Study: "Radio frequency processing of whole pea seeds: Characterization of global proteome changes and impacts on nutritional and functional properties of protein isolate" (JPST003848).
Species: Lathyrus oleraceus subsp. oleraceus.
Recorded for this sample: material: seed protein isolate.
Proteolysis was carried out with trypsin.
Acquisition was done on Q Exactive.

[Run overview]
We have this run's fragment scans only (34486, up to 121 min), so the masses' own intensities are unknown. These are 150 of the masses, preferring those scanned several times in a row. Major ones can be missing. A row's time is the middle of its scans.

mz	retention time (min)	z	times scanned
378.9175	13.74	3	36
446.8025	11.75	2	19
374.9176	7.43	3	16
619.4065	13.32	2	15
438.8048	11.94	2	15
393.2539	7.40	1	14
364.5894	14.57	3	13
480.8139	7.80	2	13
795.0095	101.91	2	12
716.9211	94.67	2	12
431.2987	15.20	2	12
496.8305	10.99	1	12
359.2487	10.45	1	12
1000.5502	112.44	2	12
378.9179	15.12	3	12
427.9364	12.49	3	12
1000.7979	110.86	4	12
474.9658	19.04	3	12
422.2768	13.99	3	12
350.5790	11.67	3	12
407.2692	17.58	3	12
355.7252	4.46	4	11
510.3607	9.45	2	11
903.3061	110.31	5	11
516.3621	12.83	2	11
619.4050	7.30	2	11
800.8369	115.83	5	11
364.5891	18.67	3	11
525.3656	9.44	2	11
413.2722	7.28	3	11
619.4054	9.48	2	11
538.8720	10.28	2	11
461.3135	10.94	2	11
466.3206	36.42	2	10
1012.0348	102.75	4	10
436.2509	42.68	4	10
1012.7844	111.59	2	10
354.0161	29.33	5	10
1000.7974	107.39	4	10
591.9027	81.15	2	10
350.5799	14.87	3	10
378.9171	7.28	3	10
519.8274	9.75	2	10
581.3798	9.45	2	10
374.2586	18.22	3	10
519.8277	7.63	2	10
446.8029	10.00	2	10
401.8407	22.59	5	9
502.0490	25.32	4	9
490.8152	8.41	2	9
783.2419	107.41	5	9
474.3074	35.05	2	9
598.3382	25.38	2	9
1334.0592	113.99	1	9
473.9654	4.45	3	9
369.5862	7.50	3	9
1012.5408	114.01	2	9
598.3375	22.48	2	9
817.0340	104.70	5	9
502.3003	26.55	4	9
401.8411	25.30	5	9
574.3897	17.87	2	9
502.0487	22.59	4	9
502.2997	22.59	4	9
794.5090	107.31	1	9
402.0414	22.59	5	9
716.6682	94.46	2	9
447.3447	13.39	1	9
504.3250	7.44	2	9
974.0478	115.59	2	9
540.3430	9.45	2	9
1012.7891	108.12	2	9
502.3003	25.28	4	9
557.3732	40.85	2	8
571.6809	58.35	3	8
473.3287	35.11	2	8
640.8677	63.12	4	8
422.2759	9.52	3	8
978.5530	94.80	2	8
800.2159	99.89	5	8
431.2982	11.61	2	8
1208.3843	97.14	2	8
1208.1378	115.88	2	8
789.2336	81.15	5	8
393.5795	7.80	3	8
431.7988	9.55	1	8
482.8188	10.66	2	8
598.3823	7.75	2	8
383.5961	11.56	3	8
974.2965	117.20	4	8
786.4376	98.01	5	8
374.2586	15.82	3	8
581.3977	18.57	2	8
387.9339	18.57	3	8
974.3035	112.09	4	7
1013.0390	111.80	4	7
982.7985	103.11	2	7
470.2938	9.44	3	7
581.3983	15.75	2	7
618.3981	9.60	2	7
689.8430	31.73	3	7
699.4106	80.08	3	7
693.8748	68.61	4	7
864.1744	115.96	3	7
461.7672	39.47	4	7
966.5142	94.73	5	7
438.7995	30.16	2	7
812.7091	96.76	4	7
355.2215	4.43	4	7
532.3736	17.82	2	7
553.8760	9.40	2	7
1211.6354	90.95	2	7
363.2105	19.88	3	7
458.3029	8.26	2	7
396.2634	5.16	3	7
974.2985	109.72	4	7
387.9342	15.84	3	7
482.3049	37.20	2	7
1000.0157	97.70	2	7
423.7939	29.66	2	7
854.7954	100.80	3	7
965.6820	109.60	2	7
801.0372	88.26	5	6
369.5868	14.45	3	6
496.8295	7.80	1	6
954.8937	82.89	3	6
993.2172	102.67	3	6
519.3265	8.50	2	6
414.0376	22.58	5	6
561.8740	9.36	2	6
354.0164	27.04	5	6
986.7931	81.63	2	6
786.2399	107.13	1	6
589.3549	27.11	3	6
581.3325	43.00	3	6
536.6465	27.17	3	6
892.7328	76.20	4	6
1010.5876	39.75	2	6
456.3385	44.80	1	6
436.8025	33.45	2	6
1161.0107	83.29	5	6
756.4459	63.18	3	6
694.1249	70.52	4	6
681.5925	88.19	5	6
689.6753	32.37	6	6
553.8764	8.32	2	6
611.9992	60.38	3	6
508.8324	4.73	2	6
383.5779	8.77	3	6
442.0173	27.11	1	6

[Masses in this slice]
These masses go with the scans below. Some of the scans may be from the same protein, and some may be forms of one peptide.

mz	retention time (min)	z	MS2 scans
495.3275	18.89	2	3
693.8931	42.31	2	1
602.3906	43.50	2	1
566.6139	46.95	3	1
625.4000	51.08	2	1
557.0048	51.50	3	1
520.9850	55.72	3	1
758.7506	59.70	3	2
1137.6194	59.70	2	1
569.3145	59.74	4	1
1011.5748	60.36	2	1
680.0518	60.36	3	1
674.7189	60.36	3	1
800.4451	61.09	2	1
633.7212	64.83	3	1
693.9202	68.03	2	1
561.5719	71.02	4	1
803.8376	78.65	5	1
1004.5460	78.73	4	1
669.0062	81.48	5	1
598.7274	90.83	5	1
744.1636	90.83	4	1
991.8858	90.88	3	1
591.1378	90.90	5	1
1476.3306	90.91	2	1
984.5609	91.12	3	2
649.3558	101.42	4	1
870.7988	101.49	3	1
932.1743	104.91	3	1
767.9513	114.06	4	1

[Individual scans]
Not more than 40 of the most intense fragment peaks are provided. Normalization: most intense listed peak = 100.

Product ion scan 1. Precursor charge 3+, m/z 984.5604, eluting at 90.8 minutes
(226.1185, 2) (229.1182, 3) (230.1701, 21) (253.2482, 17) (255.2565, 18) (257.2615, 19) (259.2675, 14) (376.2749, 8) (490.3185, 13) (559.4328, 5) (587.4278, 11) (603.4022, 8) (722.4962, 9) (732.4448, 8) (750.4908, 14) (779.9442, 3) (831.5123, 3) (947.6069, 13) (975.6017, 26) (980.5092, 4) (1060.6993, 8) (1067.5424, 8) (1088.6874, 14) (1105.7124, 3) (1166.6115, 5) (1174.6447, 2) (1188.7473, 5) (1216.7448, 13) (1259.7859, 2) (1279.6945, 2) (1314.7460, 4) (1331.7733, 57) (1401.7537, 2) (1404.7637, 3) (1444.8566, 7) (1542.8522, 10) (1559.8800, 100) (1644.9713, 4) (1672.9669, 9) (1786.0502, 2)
Best match: [+229.1629]-K[+229.1629]YPQLQDLDILVSC[+45.9877]VEINK[+229.1629]
Conf.: 0.90
From: Convicilin (CVCA, P13915)
Marked peaks: int(PQ) at 226.1185, int(DL) at 229.1182, cleaved tag at 230.1701, y1 at 376.2749, y2 at 490.3185, a1 at 559.4328, b1 at 587.4278, y3 at 603.4022, a2 at 722.4962, y4 at 732.4448, b2 at 750.4908, y5 at 831.5123, a4 at 947.6069, b4 at 975.6017, y6 at 980.5092, y7 at 1067.5424, b5 at 1088.6874, y8 at 1166.6115, a6 at 1188.7473, b6 at 1216.7448, y9 at 1279.6945, b7-NH3 at 1314.7460, b7 at 1331.7733, b8 at 1444.8566, b9-NH3 at 1542.8522, b9 at 1559.8800, a10 at 1644.9713, b10 at 1672.9669, b11 at 1786.0502

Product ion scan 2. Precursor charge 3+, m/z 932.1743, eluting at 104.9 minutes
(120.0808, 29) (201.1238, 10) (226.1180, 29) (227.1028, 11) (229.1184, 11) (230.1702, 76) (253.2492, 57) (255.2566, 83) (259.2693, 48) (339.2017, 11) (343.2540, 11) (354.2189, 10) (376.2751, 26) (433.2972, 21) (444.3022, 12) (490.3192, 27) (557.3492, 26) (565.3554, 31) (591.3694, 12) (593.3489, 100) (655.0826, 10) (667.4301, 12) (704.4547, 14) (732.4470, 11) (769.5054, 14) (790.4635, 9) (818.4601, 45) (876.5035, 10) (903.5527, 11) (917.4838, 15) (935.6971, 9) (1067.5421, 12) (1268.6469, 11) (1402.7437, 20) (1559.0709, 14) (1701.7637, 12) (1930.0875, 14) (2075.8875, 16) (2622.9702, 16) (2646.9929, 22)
Best match: [+229.1629]-K[+72.0211]YPQLQDLDILVSC[+45.9877]VEINK[+229.1629]
Conf.: 0.40
From: Convicilin (CVCA, P13915), if the peptide is right
Marked peaks: cleaved tag at 230.1702, int(PQL) at 339.2017, y1 at 376.2751, y2 at 490.3192, a2 at 565.3554, b2 at 593.3489, y4 at 732.4470, a4 at 790.4635, b4 at 818.4601, y7 at 1067.5421, b9 at 1402.7437

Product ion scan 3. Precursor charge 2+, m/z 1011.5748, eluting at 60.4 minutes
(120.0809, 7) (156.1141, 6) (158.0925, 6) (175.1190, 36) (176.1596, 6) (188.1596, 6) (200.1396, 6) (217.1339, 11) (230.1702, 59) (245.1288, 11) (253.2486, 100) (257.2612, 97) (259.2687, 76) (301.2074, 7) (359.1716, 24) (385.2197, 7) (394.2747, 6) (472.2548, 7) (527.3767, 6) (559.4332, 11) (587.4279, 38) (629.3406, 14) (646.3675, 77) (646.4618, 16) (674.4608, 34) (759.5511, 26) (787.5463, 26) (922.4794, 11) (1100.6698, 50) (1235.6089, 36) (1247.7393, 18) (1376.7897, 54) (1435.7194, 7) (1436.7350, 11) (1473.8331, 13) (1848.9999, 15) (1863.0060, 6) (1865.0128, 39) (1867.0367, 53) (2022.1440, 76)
Best match: [+229.1629]-K[+229.1629]SLPSEFEPFNLR
Conf.: 0.99
From: Convicilin (CVCA, P13915)
Marked peaks: imm(F) at 120.0809, y1-NH3 at 158.0925, y1 at 175.1190, int(PF-CO) at 217.1339, cleaved tag at 230.1702, int(PF) at 245.1288, int(PFN) at 359.1716, y3-NH3 at 385.2197, int(PFNL) at 472.2548, a1 at 559.4332, b1 at 587.4279, y5-NH3 at 629.3406, y5 at 646.3675, a2 at 646.4618, b2 at 674.4608, a3 at 759.5511, b3 at 787.5463, y7 at 922.4794, b6 at 1100.6698, y10 at 1235.6089, b7 at 1247.7393, b8 at 1376.7897, y12 at 1435.7194, y12 M+1 at 1436.7350, b9 at 1473.8331, parent at 2022.1440

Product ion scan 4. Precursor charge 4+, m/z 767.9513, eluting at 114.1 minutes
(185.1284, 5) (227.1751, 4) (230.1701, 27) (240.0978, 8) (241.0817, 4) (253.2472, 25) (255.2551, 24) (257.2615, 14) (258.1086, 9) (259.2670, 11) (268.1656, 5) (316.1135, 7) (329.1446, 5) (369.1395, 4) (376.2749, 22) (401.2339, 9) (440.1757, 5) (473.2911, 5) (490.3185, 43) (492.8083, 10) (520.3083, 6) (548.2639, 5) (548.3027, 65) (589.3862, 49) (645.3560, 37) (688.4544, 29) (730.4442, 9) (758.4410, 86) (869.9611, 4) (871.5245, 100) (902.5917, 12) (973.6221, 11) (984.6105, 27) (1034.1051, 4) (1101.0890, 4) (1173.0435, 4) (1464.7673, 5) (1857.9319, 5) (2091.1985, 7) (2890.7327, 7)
Best match: [+229.1629]-NGFPILIIAEDIEQEALATLVVNK[+229.1629]
Conf.: 0.99
From: a variant or close relative of RuBisCO large subunit-binding protein subunit beta, chloroplastic (P08927)
Marked peaks: int(IA) at 185.1284, int(IL) at 227.1751, cleaved tag at 230.1701, int(EQ-H2O) at 240.0978, int(EQ) at 258.1086, int(AED) at 316.1135, int(QEA) at 329.1446, y1 at 376.2749, b2 at 401.2339, y2-NH3 at 473.2911, y2 at 490.3185, a3 at 520.3083, b3 at 548.3027, y3 at 589.3862, b4 at 645.3560, y4 at 688.4544, a5 at 730.4442, b5 at 758.4410, b6 at 871.5245, y6 at 902.5917, y7 at 973.6221, b7 at 984.6105

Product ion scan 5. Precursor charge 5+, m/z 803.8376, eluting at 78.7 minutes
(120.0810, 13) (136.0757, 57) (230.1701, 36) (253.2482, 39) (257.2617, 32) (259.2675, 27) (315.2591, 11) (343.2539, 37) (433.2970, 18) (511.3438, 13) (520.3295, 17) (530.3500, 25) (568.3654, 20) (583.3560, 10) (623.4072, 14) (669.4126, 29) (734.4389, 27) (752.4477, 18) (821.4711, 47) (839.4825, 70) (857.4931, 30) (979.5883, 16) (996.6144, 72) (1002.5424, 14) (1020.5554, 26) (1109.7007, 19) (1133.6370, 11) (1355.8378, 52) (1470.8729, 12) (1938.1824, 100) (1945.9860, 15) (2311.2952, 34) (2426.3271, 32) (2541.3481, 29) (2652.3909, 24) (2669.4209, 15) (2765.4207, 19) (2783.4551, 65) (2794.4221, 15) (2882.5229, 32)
Best match: [+229.1629]-IPAGTTSYLVNQDDEEDLRVVDFVIPVNRPGK[+229.1629]
Conf.: 0.99
From: Convicilin (CVCA, P13915)
Marked peaks: imm(F) at 120.0810, imm(Y) at 136.0757, cleaved tag at 230.1701, a1 at 315.2591, b1 at 343.2539, y2 at 433.2970, b3 at 511.3438, y3 at 530.3500, b4 at 568.3654, b5 at 669.4126, b6-H2O at 752.4477, b7-H2O at 839.4825, b7 at 857.4931, y7-NH3 at 979.5883, y7 at 996.6144, b8-H2O at 1002.5424, b8 at 1020.5554, y8 at 1109.7007, b9 at 1133.6370, y10 at 1355.8378, y11 at 1470.8729, y15 at 1938.1824, y18 at 2311.2952, y19 at 2426.3271, y20 at 2541.3481, y21-NH3 at 2652.3909, y21 at 2669.4209, y22-H2O at 2765.4207, y22 at 2783.4551, y23 at 2882.5229

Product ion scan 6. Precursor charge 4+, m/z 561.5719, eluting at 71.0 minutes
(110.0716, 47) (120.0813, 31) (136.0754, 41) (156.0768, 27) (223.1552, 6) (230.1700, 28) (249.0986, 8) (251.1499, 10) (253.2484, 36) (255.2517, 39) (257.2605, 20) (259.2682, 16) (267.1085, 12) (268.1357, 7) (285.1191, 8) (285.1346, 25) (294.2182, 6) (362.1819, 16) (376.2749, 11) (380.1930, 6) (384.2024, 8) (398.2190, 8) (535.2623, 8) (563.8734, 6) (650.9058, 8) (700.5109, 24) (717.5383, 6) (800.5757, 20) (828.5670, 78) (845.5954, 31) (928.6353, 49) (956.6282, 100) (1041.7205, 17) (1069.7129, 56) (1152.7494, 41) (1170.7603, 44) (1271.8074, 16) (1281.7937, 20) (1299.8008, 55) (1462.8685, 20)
Best match: [+229.1629]-K[+229.1629]LQQLTEYVFHLEH
Conf.: 0.99
From: COP9 signalosome complex subunit 8 (KIW84_015797, A0A9D5H172)
Marked peaks: imm(H) at 110.0716, imm(F) at 120.0813, imm(Y) at 136.0754, y1 at 156.0768, int(HL-CO) at 223.1552, cleaved tag at 230.1700, int(HL) at 251.1499, y2-H2O at 267.1085, y4^2 at 268.1357, y2 at 285.1191, int(FH) at 285.1346, b1^2 at 294.2182, y3-H2O at 380.1930, int(VFH) at 384.2024, int(FHL) at 398.2190, y4 at 535.2623, b2 at 700.5109, a3 at 800.5757, b3 at 828.5670, a4 at 928.6353, b4 at 956.6282, a5 at 1041.7205, b5 at 1069.7129, b6-H2O at 1152.7494, b6 at 1170.7603, a7 at 1271.8074, b7-H2O at 1281.7937, b7 at 1299.8008, b8 at 1462.8685

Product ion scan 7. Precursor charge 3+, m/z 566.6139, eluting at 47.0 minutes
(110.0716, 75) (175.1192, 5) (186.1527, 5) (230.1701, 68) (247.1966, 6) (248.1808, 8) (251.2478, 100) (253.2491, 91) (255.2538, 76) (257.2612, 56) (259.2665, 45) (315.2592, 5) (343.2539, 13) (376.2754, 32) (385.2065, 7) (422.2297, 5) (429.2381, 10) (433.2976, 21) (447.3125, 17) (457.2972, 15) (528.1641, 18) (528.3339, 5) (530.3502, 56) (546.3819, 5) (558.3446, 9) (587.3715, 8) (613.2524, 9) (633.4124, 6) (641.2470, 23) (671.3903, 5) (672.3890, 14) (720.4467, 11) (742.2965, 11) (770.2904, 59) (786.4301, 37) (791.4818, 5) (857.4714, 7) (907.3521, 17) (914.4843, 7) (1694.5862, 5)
Best match: [+229.1629]-C[+45.9877]C[+45.9877]LEHASSVAK[+229.1629]
Conf.: 0.90
From: RuBisCO large subunit-binding protein subunit beta, chloroplastic (P08927)
Marked peaks: imm(H) at 110.0716, cleaved tag at 230.1701, y1 at 376.2754, y2 at 447.3125, b2 at 528.1641, y3 at 546.3819, a3 at 613.2524, y4 at 633.4124, b3 at 641.2470, y5 at 720.4467, a4 at 742.2965, b4 at 770.2904, y6 at 791.4818, b5 at 907.3521

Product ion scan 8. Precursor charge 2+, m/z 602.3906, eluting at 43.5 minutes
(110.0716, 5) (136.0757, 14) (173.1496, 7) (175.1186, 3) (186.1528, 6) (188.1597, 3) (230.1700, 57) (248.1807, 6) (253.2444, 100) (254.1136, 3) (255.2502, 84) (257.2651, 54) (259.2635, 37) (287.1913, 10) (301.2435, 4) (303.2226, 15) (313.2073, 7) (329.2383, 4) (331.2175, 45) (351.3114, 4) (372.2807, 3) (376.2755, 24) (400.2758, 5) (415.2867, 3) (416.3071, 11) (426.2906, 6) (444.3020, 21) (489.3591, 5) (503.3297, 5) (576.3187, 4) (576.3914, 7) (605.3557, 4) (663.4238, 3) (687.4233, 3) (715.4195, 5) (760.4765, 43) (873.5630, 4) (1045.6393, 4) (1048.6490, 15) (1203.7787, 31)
Best match: [+229.1629]-TIPSSIK[+229.1629]
Conf.: 0.98
From: COP9 signalosome complex subunit 8 (KIW84_015797, A0A9D5H172)
Marked peaks: cleaved tag at 230.1700, a1 at 303.2226, b1 at 331.2175, y1 at 376.2755, a2 at 416.3071, b2-H2O at 426.2906, b2 at 444.3020, y2 at 489.3591, y3 at 576.3914, y4 at 663.4238, a5 at 687.4233, b5 at 715.4195, y5 at 760.4765, y6 at 873.5630, parent at 1203.7787

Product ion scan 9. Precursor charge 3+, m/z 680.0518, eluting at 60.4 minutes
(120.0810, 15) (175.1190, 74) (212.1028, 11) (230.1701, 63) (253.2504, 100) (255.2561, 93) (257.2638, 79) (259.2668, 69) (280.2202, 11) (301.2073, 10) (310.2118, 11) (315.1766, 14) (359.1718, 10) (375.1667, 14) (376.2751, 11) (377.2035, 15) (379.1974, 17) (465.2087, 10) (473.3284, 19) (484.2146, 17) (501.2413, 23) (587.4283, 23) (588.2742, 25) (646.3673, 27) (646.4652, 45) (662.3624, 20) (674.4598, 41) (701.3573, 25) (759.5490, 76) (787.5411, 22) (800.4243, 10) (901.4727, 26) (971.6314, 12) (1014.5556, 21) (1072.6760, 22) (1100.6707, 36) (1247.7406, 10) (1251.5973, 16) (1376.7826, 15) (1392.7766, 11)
Compared with scan 3, the neutral mass is about 16.00 Da heavier. The peaks in common include that scan's b1, b2, b3, b6, b7, b8 and y1. Moved by the same mass: scan 3's y5 to 662.3624, y10 to 1251.5973.
Best match: [+229.1629]-K[+229.1629]SLPSEFEP[+15.9949]FNLR
Conf.: 0.70
From: Convicilin (CVCA, P13915), if the peptide is right
Marked peaks: imm(F) at 120.0810, y1 at 175.1190, cleaved tag at 230.1701, int(P[+15.9949]FN) at 375.1667, b1 at 587.4283, a2 at 646.4652, y5 at 662.3624, b2 at 674.4598, a3 at 759.5490, b3 at 787.5411, b5 at 971.6314, a6 at 1072.6760, b6 at 1100.6707, b7 at 1247.7406, y10 at 1251.5973, b8 at 1376.7826

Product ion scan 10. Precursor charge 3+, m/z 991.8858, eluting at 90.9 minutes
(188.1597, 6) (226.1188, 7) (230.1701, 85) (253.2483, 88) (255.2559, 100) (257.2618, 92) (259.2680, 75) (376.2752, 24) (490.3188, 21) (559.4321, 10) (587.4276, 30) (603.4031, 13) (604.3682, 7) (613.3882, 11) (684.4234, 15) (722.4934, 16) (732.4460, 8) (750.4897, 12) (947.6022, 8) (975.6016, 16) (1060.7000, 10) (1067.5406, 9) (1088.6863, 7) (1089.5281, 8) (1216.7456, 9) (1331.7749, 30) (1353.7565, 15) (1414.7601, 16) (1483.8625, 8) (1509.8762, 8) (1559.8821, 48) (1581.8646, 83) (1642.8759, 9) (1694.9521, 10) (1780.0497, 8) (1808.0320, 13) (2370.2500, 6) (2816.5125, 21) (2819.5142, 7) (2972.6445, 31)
Best match: none found

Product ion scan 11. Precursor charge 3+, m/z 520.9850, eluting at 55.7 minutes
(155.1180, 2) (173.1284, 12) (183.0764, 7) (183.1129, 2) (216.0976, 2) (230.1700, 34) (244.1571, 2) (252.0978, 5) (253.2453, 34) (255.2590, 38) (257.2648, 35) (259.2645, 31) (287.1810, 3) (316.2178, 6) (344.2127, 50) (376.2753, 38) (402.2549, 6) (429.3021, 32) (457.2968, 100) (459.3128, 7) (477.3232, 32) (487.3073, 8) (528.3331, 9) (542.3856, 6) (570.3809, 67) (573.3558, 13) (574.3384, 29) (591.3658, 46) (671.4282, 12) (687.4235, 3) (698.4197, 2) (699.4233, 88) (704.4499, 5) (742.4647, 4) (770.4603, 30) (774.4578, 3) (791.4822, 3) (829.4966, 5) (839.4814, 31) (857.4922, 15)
Best match: [+229.1629]-NILEASLNTK[+229.1629]
Conf.: 0.99
From: Convicilin (CVCA, P13915)
Marked peaks: int(NT) at 216.0976, cleaved tag at 230.1700, y3-H2O^2 at 287.1810, a1 at 316.2178, b1 at 344.2127, y1 at 376.2753, a2 at 429.3021, b2 at 457.2968, y2-H2O at 459.3128, y2 at 477.3232, a3 at 542.3856, b3 at 570.3809, y3-H2O at 573.3558, y3-NH3 at 574.3384, y3 at 591.3658, a4 at 671.4282, y4-NH3 at 687.4235, b4 at 699.4233, y4 at 704.4499, a5 at 742.4647, b5 at 770.4603, y5-NH3 at 774.4578, y5 at 791.4822, a6 at 829.4966, b6-H2O at 839.4814, b6 at 857.4922

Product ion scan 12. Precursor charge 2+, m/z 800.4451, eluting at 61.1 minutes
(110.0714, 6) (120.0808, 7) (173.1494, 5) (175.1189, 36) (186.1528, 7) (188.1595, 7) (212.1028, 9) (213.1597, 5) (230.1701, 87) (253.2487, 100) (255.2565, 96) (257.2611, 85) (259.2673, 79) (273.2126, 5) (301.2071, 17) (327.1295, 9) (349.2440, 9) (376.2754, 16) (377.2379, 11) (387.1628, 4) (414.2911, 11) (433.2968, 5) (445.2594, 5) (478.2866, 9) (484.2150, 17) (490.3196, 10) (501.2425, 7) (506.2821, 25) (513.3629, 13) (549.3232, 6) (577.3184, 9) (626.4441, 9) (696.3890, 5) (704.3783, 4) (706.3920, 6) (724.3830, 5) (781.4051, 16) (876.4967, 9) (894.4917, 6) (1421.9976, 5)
Best match: [+229.1629]-FEAFGLSENK[+229.1629]
Conf.: 0.99
From: Convicilin (CVCA, P13915)
Marked peaks: imm(F) at 120.0808, cleaved tag at 230.1701, a1 at 349.2440, y1 at 376.2754, b1 at 377.2379, a2 at 478.2866, y2 at 490.3196, b2 at 506.2821, a3 at 549.3232, b3 at 577.3184, a4 at 696.3890, y4 at 706.3920, b4 at 724.3830, b5 at 781.4051, y6 at 876.4967, b6 at 894.4917

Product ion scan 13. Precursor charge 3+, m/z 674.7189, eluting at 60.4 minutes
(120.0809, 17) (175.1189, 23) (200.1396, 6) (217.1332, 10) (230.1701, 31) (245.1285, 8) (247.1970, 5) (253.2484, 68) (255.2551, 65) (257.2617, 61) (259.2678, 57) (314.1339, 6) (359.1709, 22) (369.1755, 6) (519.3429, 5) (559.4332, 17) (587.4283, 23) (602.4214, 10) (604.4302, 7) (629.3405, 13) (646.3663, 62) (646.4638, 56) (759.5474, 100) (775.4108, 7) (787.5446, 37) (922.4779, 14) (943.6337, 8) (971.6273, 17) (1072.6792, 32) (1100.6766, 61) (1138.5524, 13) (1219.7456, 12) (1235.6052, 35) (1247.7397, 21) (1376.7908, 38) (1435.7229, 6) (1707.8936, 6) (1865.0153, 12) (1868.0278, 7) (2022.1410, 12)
Same neutral mass as scan 3, at another charge and at about the same time. The peaks in common include scan 3's b6, b7, b8, y1, y5, y7, y10 and y12.
Best match: [+229.1629]-K[+229.1629]SLPSEFEPFNLR
Conf.: 0.99
From: Convicilin (CVCA, P13915)
Marked peaks: imm(F) at 120.0809, y1 at 175.1189, int(PF-CO) at 217.1332, cleaved tag at 230.1701, int(PF) at 245.1285, int(PSE) at 314.1339, int(PFN) at 359.1709, a1 at 559.4332, b1 at 587.4283, y5-NH3 at 629.3405, y5 at 646.3663, a2 at 646.4638, a3 at 759.5474, y6 at 775.4108, b3 at 787.5446, y7 at 922.4779, a5 at 943.6337, b5 at 971.6273, a6 at 1072.6792, b6 at 1100.6766, y9 at 1138.5524, a7 at 1219.7456, y10 at 1235.6052, b7 at 1247.7397, b8 at 1376.7908, y12 at 1435.7229, parent at 2022.1410

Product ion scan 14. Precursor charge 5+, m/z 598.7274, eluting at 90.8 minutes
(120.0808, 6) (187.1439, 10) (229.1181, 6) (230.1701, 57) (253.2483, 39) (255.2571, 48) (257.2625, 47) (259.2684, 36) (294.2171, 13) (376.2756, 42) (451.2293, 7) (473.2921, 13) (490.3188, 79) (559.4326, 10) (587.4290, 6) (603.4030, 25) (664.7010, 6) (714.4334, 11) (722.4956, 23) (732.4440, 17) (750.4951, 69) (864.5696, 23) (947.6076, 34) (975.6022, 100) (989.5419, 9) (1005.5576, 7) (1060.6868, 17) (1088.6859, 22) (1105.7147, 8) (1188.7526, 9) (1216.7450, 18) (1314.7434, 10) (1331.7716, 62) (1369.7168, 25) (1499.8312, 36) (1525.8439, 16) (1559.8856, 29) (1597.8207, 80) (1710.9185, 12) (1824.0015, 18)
Best match: [+229.1629]-K[+229.1629]YPQLQDLDILVSC[+45.9877]VEINK[+229.1629] with a calcium ion in place of two protons (+37.947 Da) (unlocalised)
Conf.: 0.40
From: Convicilin (CVCA, P13915), if the peptide is right
Marked peaks: int(LD) at 229.1181, cleaved tag at 230.1701, b1^2 at 294.2171, y1 at 376.2756, y2-NH3 at 473.2921, y2 at 490.3188, a1 at 559.4326, b1 at 587.4290, y3 at 603.4030, y4-H2O at 714.4334, a2 at 722.4956, y4 at 732.4440, b2 at 750.4951, a4 at 947.6076, b4 at 975.6022, b13^2 at 1005.5576, a5 at 1060.6868, b5 at 1088.6859, a6 at 1188.7526, b6 at 1216.7450, b7 at 1369.7168, b9 at 1597.8207, b10 at 1710.9185, b11 at 1824.0015

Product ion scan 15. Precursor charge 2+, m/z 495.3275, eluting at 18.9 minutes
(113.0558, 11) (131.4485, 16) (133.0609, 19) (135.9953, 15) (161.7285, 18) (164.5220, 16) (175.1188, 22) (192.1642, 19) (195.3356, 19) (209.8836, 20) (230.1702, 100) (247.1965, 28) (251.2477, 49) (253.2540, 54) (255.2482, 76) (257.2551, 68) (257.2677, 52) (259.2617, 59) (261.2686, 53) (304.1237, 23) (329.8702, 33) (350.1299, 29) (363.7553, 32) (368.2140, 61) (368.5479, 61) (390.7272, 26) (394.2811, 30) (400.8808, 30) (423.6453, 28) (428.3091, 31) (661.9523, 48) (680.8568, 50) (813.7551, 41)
Best match: unknown

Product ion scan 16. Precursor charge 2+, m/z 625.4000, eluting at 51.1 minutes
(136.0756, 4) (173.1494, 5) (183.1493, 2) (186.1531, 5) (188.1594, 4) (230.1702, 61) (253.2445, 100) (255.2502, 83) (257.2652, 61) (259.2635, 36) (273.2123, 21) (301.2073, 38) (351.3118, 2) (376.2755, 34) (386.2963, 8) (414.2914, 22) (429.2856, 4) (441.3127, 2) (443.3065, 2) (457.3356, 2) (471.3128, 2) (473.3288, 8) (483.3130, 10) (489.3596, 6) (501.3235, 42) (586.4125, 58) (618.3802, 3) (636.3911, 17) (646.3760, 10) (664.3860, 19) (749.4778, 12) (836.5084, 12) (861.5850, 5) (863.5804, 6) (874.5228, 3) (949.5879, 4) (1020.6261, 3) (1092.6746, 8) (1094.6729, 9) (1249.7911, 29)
Best match: [+229.1629]-ALSYPLK[+229.1629]
Conf.: 0.99
From: RuBisCO large subunit-binding protein subunit beta, chloroplastic (P08927)
Marked peaks: imm(Y) at 136.0756, cleaved tag at 230.1702, a1 at 273.2123, b1 at 301.2073, y1 at 376.2755, a2 at 386.2963, b2 at 414.2914, a3 at 473.3288, b3-H2O at 483.3130, y2 at 489.3596, b3 at 501.3235, y3 at 586.4125, a4 at 636.3911, b4-H2O at 646.3760, b4 at 664.3860, y4 at 749.4778, y5 at 836.5084, b6 at 874.5228, y6 at 949.5879, parent at 1249.7911

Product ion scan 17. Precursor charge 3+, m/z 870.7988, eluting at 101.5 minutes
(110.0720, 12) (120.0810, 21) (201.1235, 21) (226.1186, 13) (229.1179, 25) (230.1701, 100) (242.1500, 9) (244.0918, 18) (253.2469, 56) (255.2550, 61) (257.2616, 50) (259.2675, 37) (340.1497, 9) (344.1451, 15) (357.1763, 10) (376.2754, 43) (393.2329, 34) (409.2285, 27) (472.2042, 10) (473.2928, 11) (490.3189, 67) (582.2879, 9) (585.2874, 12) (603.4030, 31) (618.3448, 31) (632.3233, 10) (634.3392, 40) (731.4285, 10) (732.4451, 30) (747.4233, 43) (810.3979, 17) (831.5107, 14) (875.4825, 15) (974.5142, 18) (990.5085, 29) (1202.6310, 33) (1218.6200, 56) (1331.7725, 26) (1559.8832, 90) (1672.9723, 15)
Best match: [+229.1629]-YP[+15.9949]QLQDLDILVSC[+45.9877]VEINK[+229.1629]
Conf.: 0.40
From: Convicilin (CVCA, P13915), if the peptide is right
Marked peaks: cleaved tag at 230.1701, int(DLD) at 344.1451, int(LQD) at 357.1763, y1 at 376.2754, b1 at 393.2329, int(QDLD) at 472.2042, y2-NH3 at 473.2928, y2 at 490.3189, y3 at 603.4030, b3 at 634.3392, y4 at 732.4451, b4 at 747.4233, y5 at 831.5107, b5 at 875.4825, b6 at 990.5085, b8 at 1218.6200

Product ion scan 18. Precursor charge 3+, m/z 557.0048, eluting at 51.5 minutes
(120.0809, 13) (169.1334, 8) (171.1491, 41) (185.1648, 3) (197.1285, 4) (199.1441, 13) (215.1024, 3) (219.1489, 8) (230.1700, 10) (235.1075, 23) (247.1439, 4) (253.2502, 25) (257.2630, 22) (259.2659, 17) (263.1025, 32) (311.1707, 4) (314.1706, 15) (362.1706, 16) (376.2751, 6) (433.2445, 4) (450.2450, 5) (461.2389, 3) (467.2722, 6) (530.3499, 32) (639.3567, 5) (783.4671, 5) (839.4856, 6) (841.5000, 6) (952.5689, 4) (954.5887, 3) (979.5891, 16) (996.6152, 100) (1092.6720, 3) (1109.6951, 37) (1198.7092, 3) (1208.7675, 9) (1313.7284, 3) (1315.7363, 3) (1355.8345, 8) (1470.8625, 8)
Against scan 5, the neutral mass is about 2346.16 Da lighter. Recurring here: scan 5's y3, y7, y8, y10 and y11.
Best match: VVDFVIPVNRPGK[+229.1629]
Conf.: 0.99
From: Convicilin (CVCA, P13915)
Marked peaks: imm(F) at 120.0809, int(PV-CO) at 169.1334, a2 at 171.1491, int(PV) at 197.1285, b2 at 199.1441, int(VD) at 215.1024, int(FV-CO) at 219.1489, cleaved tag at 230.1700, int(DF-CO) at 235.1075, int(FV) at 247.1439, int(DF) at 263.1025, int(PVN) at 311.1707, b3 at 314.1706, int(VDF) at 362.1706, y1 at 376.2751, a4 at 433.2445, b4 at 461.2389, int(PVNR) at 467.2722, y3 at 530.3499, y5-NH3 at 783.4671, y7-NH3 at 979.5891, y7 at 996.6152, y8-NH3 at 1092.6720, y8 at 1109.6951, y9 at 1208.7675, y10 at 1355.8345, y11 at 1470.8625

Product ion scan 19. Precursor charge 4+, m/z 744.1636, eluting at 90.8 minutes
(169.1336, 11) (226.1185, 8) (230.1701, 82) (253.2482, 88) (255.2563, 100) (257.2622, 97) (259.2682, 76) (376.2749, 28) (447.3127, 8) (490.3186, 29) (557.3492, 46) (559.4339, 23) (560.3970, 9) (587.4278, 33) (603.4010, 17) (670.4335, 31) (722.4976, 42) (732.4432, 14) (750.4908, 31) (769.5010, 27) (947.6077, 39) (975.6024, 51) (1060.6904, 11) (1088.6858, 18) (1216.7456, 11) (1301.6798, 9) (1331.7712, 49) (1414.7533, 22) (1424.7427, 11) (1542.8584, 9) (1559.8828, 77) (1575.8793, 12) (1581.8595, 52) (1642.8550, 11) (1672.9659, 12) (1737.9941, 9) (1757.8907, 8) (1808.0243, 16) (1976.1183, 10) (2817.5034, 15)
Best match: unassigned

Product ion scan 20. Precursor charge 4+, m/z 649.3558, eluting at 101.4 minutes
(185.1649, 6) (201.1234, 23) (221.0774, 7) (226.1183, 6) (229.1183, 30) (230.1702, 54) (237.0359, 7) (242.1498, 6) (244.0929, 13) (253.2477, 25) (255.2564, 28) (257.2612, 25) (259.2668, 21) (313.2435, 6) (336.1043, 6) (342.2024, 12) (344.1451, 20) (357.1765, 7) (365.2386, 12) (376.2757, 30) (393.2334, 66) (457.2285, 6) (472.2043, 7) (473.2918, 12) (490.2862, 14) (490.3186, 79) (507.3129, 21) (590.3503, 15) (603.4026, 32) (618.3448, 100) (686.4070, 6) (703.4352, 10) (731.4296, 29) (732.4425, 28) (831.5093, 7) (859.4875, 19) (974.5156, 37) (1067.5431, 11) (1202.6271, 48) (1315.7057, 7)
Compared with scan 1, this peptide measures about 357.27 Da lighter. Recurring here: scan 1's y1, y2, y3, y4, y5 and y7. Moved by the same mass: that scan's b2 to 393.2334 (b1 here), b4 to 618.3448 (b3 here), b5 to 731.4296 (b4 here), b6 to 859.4875 (b5 here), b7 to 974.5156 (b6 here).
Best match: [+229.1629]-YPQLQDLDILVSC[+45.9877]VEINK[+229.1629]
Conf.: 0.90
From: Convicilin (CVCA, P13915)
Marked peaks: int(DL-CO) at 201.1234, int(PQ) at 226.1183, int(DL) at 229.1183, cleaved tag at 230.1702, int(SC[+45.9877]) at 237.0359, int(QL) at 242.1498, int(QD) at 244.0929, int(VSC[+45.9877]) at 336.1043, int(LDI) at 342.2024, int(DLD) at 344.1451, int(LQD) at 357.1765, a1 at 365.2386, y1 at 376.2757, b1 at 393.2334, int(DLDI) at 457.2285, int(QDLD) at 472.2043, y2-NH3 at 473.2918, b2 at 490.2862, y2 at 490.3186, a3 at 590.3503, y3 at 603.4026, b3 at 618.3448, a4 at 703.4352, b4 at 731.4296, y4 at 732.4425, y5 at 831.5093, b5 at 859.4875, b6 at 974.5156, y7 at 1067.5431, b8 at 1202.6271, b9 at 1315.7057

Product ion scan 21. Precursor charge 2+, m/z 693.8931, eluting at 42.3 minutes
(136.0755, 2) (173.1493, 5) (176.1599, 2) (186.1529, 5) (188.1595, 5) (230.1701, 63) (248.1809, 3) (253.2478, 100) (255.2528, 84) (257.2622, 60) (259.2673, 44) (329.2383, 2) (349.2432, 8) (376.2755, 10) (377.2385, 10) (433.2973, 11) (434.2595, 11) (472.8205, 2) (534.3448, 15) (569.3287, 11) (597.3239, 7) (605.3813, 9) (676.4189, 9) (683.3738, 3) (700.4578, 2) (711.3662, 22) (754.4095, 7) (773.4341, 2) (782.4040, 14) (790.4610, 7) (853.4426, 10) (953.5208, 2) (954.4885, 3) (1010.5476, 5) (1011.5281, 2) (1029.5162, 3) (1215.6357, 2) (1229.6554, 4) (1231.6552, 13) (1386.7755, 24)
Best match: [+229.1629]-FGYNAATGK[+229.1629]
Conf.: 0.99
From: a variant or close relative of RuBisCO large subunit-binding protein subunit beta, chloroplastic (P08927)
Marked peaks: imm(Y) at 136.0755, cleaved tag at 230.1701, a1 at 349.2432, y1 at 376.2755, b1 at 377.2385, y2 at 433.2973, b2 at 434.2595, y3 at 534.3448, a3 at 569.3287, b3 at 597.3239, y4 at 605.3813, y5 at 676.4189, a4 at 683.3738, b4 at 711.3662, a5 at 754.4095, y6-NH3 at 773.4341, b5 at 782.4040, y6 at 790.4610, b6 at 853.4426, y7 at 953.5208, b7 at 954.4885, y8 at 1010.5476, parent at 1386.7755

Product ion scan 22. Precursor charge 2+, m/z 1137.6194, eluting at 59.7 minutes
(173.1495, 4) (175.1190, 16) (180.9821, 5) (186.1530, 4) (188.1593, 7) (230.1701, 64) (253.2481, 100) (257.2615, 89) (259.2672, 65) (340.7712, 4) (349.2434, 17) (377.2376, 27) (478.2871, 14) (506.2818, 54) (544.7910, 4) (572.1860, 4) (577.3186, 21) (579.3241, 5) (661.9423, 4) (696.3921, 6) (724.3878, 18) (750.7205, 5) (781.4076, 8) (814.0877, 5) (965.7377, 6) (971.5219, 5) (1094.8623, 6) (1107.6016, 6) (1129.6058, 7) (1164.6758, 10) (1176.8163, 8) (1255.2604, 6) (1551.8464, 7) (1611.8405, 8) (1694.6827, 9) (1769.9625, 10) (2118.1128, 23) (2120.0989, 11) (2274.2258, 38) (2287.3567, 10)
Relative to scan 12, this peptide measures about 674.35 Da heavier. The peaks in common include scan 12's b1, b2, b3, b4 and b5. Moved by the same mass: that scan's y2 to 1164.6758 (y7 here).
Best match: [+229.1629]-FEAFGLSENK[+229.1629]NQYLR
Conf.: 0.99
From: Convicilin (CVCA, P13915)
Marked peaks: y1 at 175.1190, cleaved tag at 230.1701, a1 at 349.2434, b1 at 377.2376, a2 at 478.2871, b2 at 506.2818, b3 at 577.3186, y4 at 579.3241, a4 at 696.3921, b4 at 724.3878, b5 at 781.4076, y7 at 1164.6758, parent at 2274.2258

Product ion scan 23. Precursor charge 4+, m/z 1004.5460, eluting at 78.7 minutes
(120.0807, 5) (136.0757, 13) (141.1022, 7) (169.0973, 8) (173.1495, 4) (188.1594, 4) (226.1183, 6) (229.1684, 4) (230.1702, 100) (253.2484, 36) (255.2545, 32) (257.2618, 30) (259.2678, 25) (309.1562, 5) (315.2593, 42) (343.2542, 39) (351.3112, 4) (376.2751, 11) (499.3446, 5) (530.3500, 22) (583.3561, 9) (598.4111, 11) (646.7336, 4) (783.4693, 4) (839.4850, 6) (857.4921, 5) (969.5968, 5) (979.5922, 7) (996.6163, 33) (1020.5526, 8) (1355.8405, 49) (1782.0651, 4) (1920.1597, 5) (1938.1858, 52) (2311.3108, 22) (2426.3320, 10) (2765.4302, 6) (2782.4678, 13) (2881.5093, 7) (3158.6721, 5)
Same neutral mass as scan 5, in a different charge state and at about the same time. Shared peaks include scan 5's b7, b8, y3, y7, y10, y15, y18 and y19.
Best match: [+229.1629]-IPAGTTSYLVNQDDEEDLRVVDFVIPVNRPGK[+229.1629]
Conf.: 0.90
From: Convicilin (CVCA, P13915)
Marked peaks: imm(F) at 120.0807, imm(Y) at 136.0757, int(PA-CO) at 141.1022, int(PA) at 169.0973, int(PAG) at 226.1183, cleaved tag at 230.1702, a1 at 315.2593, b1 at 343.2542, y1 at 376.2751, y3 at 530.3500, y15^3 at 646.7336, y5-NH3 at 783.4693, b7-H2O at 839.4850, b7 at 857.4921, y15^2 at 969.5968, y7-NH3 at 979.5922, y7 at 996.6163, b8 at 1020.5526, y10 at 1355.8405, y15-H2O at 1920.1597, y15 at 1938.1858, y18 at 2311.3108, y19 at 2426.3320, y22-H2O at 2765.4302, y25 at 3158.6721

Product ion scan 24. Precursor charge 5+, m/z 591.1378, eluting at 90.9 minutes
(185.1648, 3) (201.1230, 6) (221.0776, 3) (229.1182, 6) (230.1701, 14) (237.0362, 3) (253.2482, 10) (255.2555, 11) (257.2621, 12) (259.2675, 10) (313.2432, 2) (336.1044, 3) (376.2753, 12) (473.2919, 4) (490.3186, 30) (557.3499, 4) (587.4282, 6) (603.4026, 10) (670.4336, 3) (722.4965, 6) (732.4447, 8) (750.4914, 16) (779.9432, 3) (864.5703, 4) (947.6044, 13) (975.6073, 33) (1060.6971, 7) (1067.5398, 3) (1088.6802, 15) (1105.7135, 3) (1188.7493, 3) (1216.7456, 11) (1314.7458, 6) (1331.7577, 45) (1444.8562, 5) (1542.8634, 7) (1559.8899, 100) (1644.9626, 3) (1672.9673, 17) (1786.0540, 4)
The same neutral mass as scan 1, at another charge and at about the same time. The peaks in common include that scan's b9, b10, b11, y1, y2, y3, y4 and y7.
Best match: [+229.1629]-K[+229.1629]YPQLQDLDILVSC[+45.9877]VEINK[+229.1629]
Conf.: 0.90
From: Convicilin (CVCA, P13915)
Marked peaks: int(DL-CO) at 201.1230, int(DL) at 229.1182, cleaved tag at 230.1701, int(SC[+45.9877]) at 237.0362, int(VSC[+45.9877]) at 336.1044, y1 at 376.2753, y2-NH3 at 473.2919, y2 at 490.3186, b1 at 587.4282, y3 at 603.4026, a2 at 722.4965, y4 at 732.4447, b2 at 750.4914, a4 at 947.6044, b4 at 975.6073, a5 at 1060.6971, y7 at 1067.5398, b5 at 1088.6802, a6 at 1188.7493, b6 at 1216.7456, b7-NH3 at 1314.7458, b8 at 1444.8562, b9-NH3 at 1542.8634, b9 at 1559.8899, a10 at 1644.9626, b10 at 1672.9673, b11 at 1786.0540

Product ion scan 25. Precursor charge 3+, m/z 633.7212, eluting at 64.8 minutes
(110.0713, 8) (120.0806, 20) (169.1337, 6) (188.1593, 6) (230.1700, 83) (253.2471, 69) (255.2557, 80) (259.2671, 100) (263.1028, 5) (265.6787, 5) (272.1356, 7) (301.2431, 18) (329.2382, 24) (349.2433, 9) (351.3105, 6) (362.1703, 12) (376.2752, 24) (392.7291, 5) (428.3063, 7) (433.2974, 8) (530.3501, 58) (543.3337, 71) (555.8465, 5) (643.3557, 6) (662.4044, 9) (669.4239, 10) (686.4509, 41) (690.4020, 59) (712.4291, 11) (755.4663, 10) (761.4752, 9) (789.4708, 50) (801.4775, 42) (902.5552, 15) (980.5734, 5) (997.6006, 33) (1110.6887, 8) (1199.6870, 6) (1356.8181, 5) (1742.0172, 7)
Best match: [+229.1629]-VVDFVIPVN[+0.9840]RPGK[+229.1629]
Conf.: 0.99
From: Convicilin (CVCA, P13915)
Marked peaks: imm(F) at 120.0806, cleaved tag at 230.1700, int(DF) at 263.1028, y3^2 at 265.6787, int(N[+0.9840]R) at 272.1356, a1 at 301.2431, b1 at 329.2382, int(VDF) at 362.1703, y1 at 376.2752, y5-NH3^2 at 392.7291, b2 at 428.3063, y2 at 433.2974, y3 at 530.3501, b3 at 543.3337, y8^2 at 555.8465, a4 at 662.4044, y4-NH3 at 669.4239, y4 at 686.4509, b4 at 690.4020, a5 at 761.4752, b5 at 789.4708, y5 at 801.4775, b6 at 902.5552, y7-NH3 at 980.5734, y7 at 997.6006, y8 at 1110.6887, y10 at 1356.8181

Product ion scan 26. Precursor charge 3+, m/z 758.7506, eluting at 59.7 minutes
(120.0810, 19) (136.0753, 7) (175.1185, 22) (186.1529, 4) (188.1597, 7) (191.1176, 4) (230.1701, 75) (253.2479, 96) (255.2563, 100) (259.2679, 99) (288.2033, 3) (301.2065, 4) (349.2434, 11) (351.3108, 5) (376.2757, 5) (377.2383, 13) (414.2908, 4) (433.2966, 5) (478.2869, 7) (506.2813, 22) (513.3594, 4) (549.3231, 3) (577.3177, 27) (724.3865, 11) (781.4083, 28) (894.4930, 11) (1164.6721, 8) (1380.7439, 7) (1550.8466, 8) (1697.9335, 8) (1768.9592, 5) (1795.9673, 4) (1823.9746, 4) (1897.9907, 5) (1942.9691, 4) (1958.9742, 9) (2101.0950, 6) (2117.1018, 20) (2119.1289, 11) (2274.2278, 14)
The same neutral mass as scan 22, at another charge and at about the same time. Recurring here: scan 22's b1, b2, b3, b4, b5, y1 and y7.
Best match: [+229.1629]-FEAFGLSENK[+229.1629]NQYLR
Conf.: 0.99
From: Convicilin (CVCA, P13915)
Marked peaks: imm(F) at 120.0810, imm(Y) at 136.0753, y1 at 175.1185, cleaved tag at 230.1701, y2 at 288.2033, a1 at 349.2434, b1 at 377.2383, a2 at 478.2869, b2 at 506.2813, a3 at 549.3231, b3 at 577.3177, b4 at 724.3865, b5 at 781.4083, b6 at 894.4930, y7 at 1164.6721, y9 at 1380.7439, y11 at 1550.8466, y13 at 1768.9592, a12 at 1795.9673, b12 at 1823.9746, y14 at 1897.9907, parent at 2274.2278

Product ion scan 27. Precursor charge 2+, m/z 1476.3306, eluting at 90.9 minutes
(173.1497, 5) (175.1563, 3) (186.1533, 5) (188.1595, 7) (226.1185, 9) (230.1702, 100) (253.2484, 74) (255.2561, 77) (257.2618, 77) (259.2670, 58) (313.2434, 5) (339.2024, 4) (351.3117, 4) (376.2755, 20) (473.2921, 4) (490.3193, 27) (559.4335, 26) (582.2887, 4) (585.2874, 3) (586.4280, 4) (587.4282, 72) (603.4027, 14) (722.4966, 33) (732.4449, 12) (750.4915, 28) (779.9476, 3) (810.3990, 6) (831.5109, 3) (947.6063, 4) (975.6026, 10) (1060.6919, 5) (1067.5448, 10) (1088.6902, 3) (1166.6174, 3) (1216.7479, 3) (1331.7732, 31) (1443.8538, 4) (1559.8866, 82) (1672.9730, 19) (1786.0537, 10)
The same neutral mass as scan 24, in a different charge state and at about the same time. Shared peaks include scan 24's b9, b10, b11, y1, y2, y3, y4 and y7.
Best match: [+229.1629]-K[+229.1629]YPQLQDLDILVSC[+45.9877]VEINK[+229.1629]
Conf.: 0.90
From: Convicilin (CVCA, P13915)
Marked peaks: int(PQ) at 226.1185, cleaved tag at 230.1702, int(PQL) at 339.2024, y1 at 376.2755, y2-NH3 at 473.2921, y2 at 490.3193, a1 at 559.4335, int(PQLQD) at 582.2887, b1 at 587.4282, y3 at 603.4027, a2 at 722.4966, y4 at 732.4449, b2 at 750.4915, y5 at 831.5109, a4 at 947.6063, b4 at 975.6026, a5 at 1060.6919, y7 at 1067.5448, b5 at 1088.6902, y8 at 1166.6174, b6 at 1216.7479, b7 at 1331.7732, b9 at 1559.8866, b10 at 1672.9730, b11 at 1786.0537

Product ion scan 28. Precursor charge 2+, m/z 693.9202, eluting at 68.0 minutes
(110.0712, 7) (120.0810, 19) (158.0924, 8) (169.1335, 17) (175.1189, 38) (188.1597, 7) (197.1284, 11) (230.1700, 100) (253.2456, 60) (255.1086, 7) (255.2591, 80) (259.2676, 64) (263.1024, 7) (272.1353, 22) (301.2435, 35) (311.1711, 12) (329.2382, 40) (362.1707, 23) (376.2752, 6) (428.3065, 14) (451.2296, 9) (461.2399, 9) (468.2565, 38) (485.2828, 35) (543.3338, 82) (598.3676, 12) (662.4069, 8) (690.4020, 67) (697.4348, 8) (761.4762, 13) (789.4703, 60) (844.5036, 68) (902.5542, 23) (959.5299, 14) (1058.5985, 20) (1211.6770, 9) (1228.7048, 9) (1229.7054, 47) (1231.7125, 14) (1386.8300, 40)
Against scan 25, the neutral mass is about 512.32 Da lighter. Shared peaks include scan 25's b1, b2, b3, b4, b5 and b6. Moved by the same mass: scan 25's y7 to 485.2828 (y4 here), y8 to 598.3676 (y5 here), y10 to 844.5036 (y7 here).
Best match: [+229.1629]-VVDFVIPVNR
Conf.: 0.99
From: Convicilin (CVCA, P13915)
Marked peaks: imm(F) at 120.0810, y1-NH3 at 158.0924, int(PV-CO) at 169.1335, y1 at 175.1189, int(PV) at 197.1284, cleaved tag at 230.1700, int(DF) at 263.1024, y2-NH3 at 272.1353, a1 at 301.2435, int(PVN) at 311.1711, b1 at 329.2382, int(VDF) at 362.1707, b2 at 428.3065, int(VDFV) at 461.2399, y4-NH3 at 468.2565, y4 at 485.2828, b3 at 543.3338, y5 at 598.3676, a4 at 662.4069, b4 at 690.4020, y6 at 697.4348, a5 at 761.4762, b5 at 789.4703, y7 at 844.5036, b6 at 902.5542, y8 at 959.5299, y9 at 1058.5985, parent at 1386.8300

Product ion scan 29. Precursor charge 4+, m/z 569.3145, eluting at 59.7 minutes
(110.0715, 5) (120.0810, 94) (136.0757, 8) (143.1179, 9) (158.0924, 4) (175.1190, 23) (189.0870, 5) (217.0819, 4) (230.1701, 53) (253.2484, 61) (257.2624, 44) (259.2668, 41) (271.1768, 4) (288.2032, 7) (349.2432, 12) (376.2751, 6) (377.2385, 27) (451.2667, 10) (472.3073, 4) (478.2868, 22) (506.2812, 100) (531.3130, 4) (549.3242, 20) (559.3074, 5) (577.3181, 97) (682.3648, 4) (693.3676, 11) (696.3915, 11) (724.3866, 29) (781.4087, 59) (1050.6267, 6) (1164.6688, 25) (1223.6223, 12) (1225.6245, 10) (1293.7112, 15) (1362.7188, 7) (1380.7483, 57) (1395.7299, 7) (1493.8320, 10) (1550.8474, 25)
The same neutral mass as scan 26, at another charge and at about the same time. Recurring here: that scan's b3, b4, b5, y1, y2, y7, y9 and y11.
Best match: [+229.1629]-FEAFGLSENK[+229.1629]NQYLR
Conf.: 0.99
From: Convicilin (CVCA, P13915)
Marked peaks: imm(F) at 120.0810, imm(Y) at 136.0757, y1-NH3 at 158.0924, y1 at 175.1190, int(SE-CO) at 189.0870, int(SE) at 217.0819, cleaved tag at 230.1701, y2-NH3 at 271.1768, y2 at 288.2032, a1 at 349.2432, b1 at 377.2385, y3 at 451.2667, int(NK[+229.1629]) at 472.3073, a2 at 478.2868, b2 at 506.2812, a3 at 549.3242, b3-H2O at 559.3074, b3 at 577.3181, y9-NH3^2 at 682.3648, y5 at 693.3676, a4 at 696.3915, b4 at 724.3866, b5 at 781.4087, y6 at 1050.6267, y7 at 1164.6688, y8 at 1293.7112, y9 at 1380.7483, y10 at 1493.8320, y11 at 1550.8474

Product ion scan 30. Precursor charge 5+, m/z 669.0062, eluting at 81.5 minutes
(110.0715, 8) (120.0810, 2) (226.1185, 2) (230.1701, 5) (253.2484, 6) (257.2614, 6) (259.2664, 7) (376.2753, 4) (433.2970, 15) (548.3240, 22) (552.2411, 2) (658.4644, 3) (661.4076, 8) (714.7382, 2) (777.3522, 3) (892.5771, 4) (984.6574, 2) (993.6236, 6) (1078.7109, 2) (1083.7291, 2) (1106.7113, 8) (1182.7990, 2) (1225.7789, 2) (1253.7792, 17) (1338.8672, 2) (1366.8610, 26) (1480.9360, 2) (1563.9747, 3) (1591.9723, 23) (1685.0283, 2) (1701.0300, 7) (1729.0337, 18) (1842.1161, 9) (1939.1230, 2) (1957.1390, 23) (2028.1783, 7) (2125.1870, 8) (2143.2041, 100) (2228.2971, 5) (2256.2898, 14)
Best match: [+229.1629]-AK[+229.1629]PHTIFLPQHIDADLILVVLN[+0.9840]GK[+229.1629]
Conf.: 0.99
From: Convicilin (CVCA, P13915)
Marked peaks: imm(H) at 110.0715, imm(F) at 120.0810, int(PQ) at 226.1185, cleaved tag at 230.1701, y1 at 376.2753, y2 at 433.2970, y3 at 548.3240, b2 at 658.4644, y4 at 661.4076, b4 at 892.5771, b5 at 993.6236, a6 at 1078.7109, b6 at 1106.7113, a7 at 1225.7789, b7 at 1253.7792, a8 at 1338.8672, b8 at 1366.8610, a10 at 1563.9747, b10 at 1591.9723, a11 at 1701.0300, b11 at 1729.0337, b12 at 1842.1161, b13-H2O at 1939.1230, b13 at 1957.1390, b14 at 2028.1783, b15-H2O at 2125.1870, b15 at 2143.2041, a16 at 2228.2971, b16 at 2256.2898

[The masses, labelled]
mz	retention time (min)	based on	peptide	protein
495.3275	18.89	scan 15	unlabelled	-
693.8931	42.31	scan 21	[+229.1629]-FGYNAATGK[+229.1629]	a variant or close relative of RuBisCO large subunit-binding protein subunit beta, chloroplastic (P08927)
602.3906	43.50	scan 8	[+229.1629]-TIPSSIK[+229.1629]	COP9 signalosome complex subunit 8 (A0A9D5H172)
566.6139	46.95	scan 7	[+229.1629]-C[+45.9877]C[+45.9877]LEHASSVAK[+229.1629]	RuBisCO large subunit-binding protein subunit beta, chloroplastic (P08927)
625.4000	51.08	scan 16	[+229.1629]-ALSYPLK[+229.1629]	RuBisCO large subunit-binding protein subunit beta, chloroplastic (P08927)
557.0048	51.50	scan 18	VVDFVIPVNRPGK[+229.1629]	CVCA
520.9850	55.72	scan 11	[+229.1629]-NILEASLNTK[+229.1629]	CVCA
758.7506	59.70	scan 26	[+229.1629]-FEAFGLSENK[+229.1629]NQYLR	CVCA
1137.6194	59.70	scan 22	[+229.1629]-FEAFGLSENK[+229.1629]NQYLR	CVCA
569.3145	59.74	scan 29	[+229.1629]-FEAFGLSENK[+229.1629]NQYLR	CVCA
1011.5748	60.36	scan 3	[+229.1629]-K[+229.1629]SLPSEFEPFNLR	CVCA
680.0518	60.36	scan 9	[+229.1629]-K[+229.1629]SLPSEFEP[+15.9949]FNLR (uncertain)	CVCA, if the peptide is right
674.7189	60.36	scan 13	[+229.1629]-K[+229.1629]SLPSEFEPFNLR	CVCA
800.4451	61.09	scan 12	[+229.1629]-FEAFGLSENK[+229.1629]	CVCA
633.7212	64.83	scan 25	[+229.1629]-VVDFVIPVN[+0.9840]RPGK[+229.1629]	CVCA
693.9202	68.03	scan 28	[+229.1629]-VVDFVIPVNR	CVCA
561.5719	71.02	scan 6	[+229.1629]-K[+229.1629]LQQLTEYVFHLEH	COP9 signalosome complex subunit 8 (A0A9D5H172)
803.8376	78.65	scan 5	[+229.1629]-IPAGTTSYLVNQDDEEDLRVVDFVIPVNRPGK[+229.1629]	CVCA
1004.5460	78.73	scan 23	[+229.1629]-IPAGTTSYLVNQDDEEDLRVVDFVIPVNRPGK[+229.1629]	CVCA
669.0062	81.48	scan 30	[+229.1629]-AK[+229.1629]PHTIFLPQHIDADLILVVLN[+0.9840]GK[+229.1629]	CVCA
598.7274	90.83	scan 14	[+229.1629]-K[+229.1629]YPQLQDLDILVSC[+45.9877]VEINK[+229.1629], carrying a calcium ion in place of two protons (+37.947 Da) at an undetermined site (only a guess)	CVCA, if the peptide is right
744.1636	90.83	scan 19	unlabelled	-
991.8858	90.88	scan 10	unlabelled	-
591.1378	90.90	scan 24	[+229.1629]-K[+229.1629]YPQLQDLDILVSC[+45.9877]VEINK[+229.1629]	CVCA
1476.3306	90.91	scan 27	[+229.1629]-K[+229.1629]YPQLQDLDILVSC[+45.9877]VEINK[+229.1629]	CVCA
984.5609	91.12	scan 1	[+229.1629]-K[+229.1629]YPQLQDLDILVSC[+45.9877]VEINK[+229.1629]	CVCA
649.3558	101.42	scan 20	[+229.1629]-YPQLQDLDILVSC[+45.9877]VEINK[+229.1629]	CVCA
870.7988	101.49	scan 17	[+229.1629]-YP[+15.9949]QLQDLDILVSC[+45.9877]VEINK[+229.1629] (only a guess)	CVCA, if the peptide is right
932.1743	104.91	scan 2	[+229.1629]-K[+72.0211]YPQLQDLDILVSC[+45.9877]VEINK[+229.1629] (only a guess)	CVCA, if the peptide is right
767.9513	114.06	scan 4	[+229.1629]-NGFPILIIAEDIEQEALATLVVNK[+229.1629]	a variant or close relative of RuBisCO large subunit-binding protein subunit beta, chloroplastic (P08927)

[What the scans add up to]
- Scans 1, 3, 5, 11, 12, 13, 18, 20, 22, 23, 24, 25, 26, 27, 28, 29 and 30: 10 peptides of Convicilin (CVCA, P13915). These scans cover residues 199-222, 246-292, 297-306, 361-373 and 394-412 of its 571 residues. Scans 2, 9, 14 and 17 may belong here too.
- Scans 4, 7, 16 and 21: 4 peptides of RuBisCO large subunit-binding protein subunit beta, chloroplastic (P08927) or of its close relatives.
- Scans 6 and 8: 2 peptides of COP9 signalosome complex subunit 8 (KIW84_015797, A0A9D5H172). These scans cover residues 64-70 and 184-197 of its 197 residues.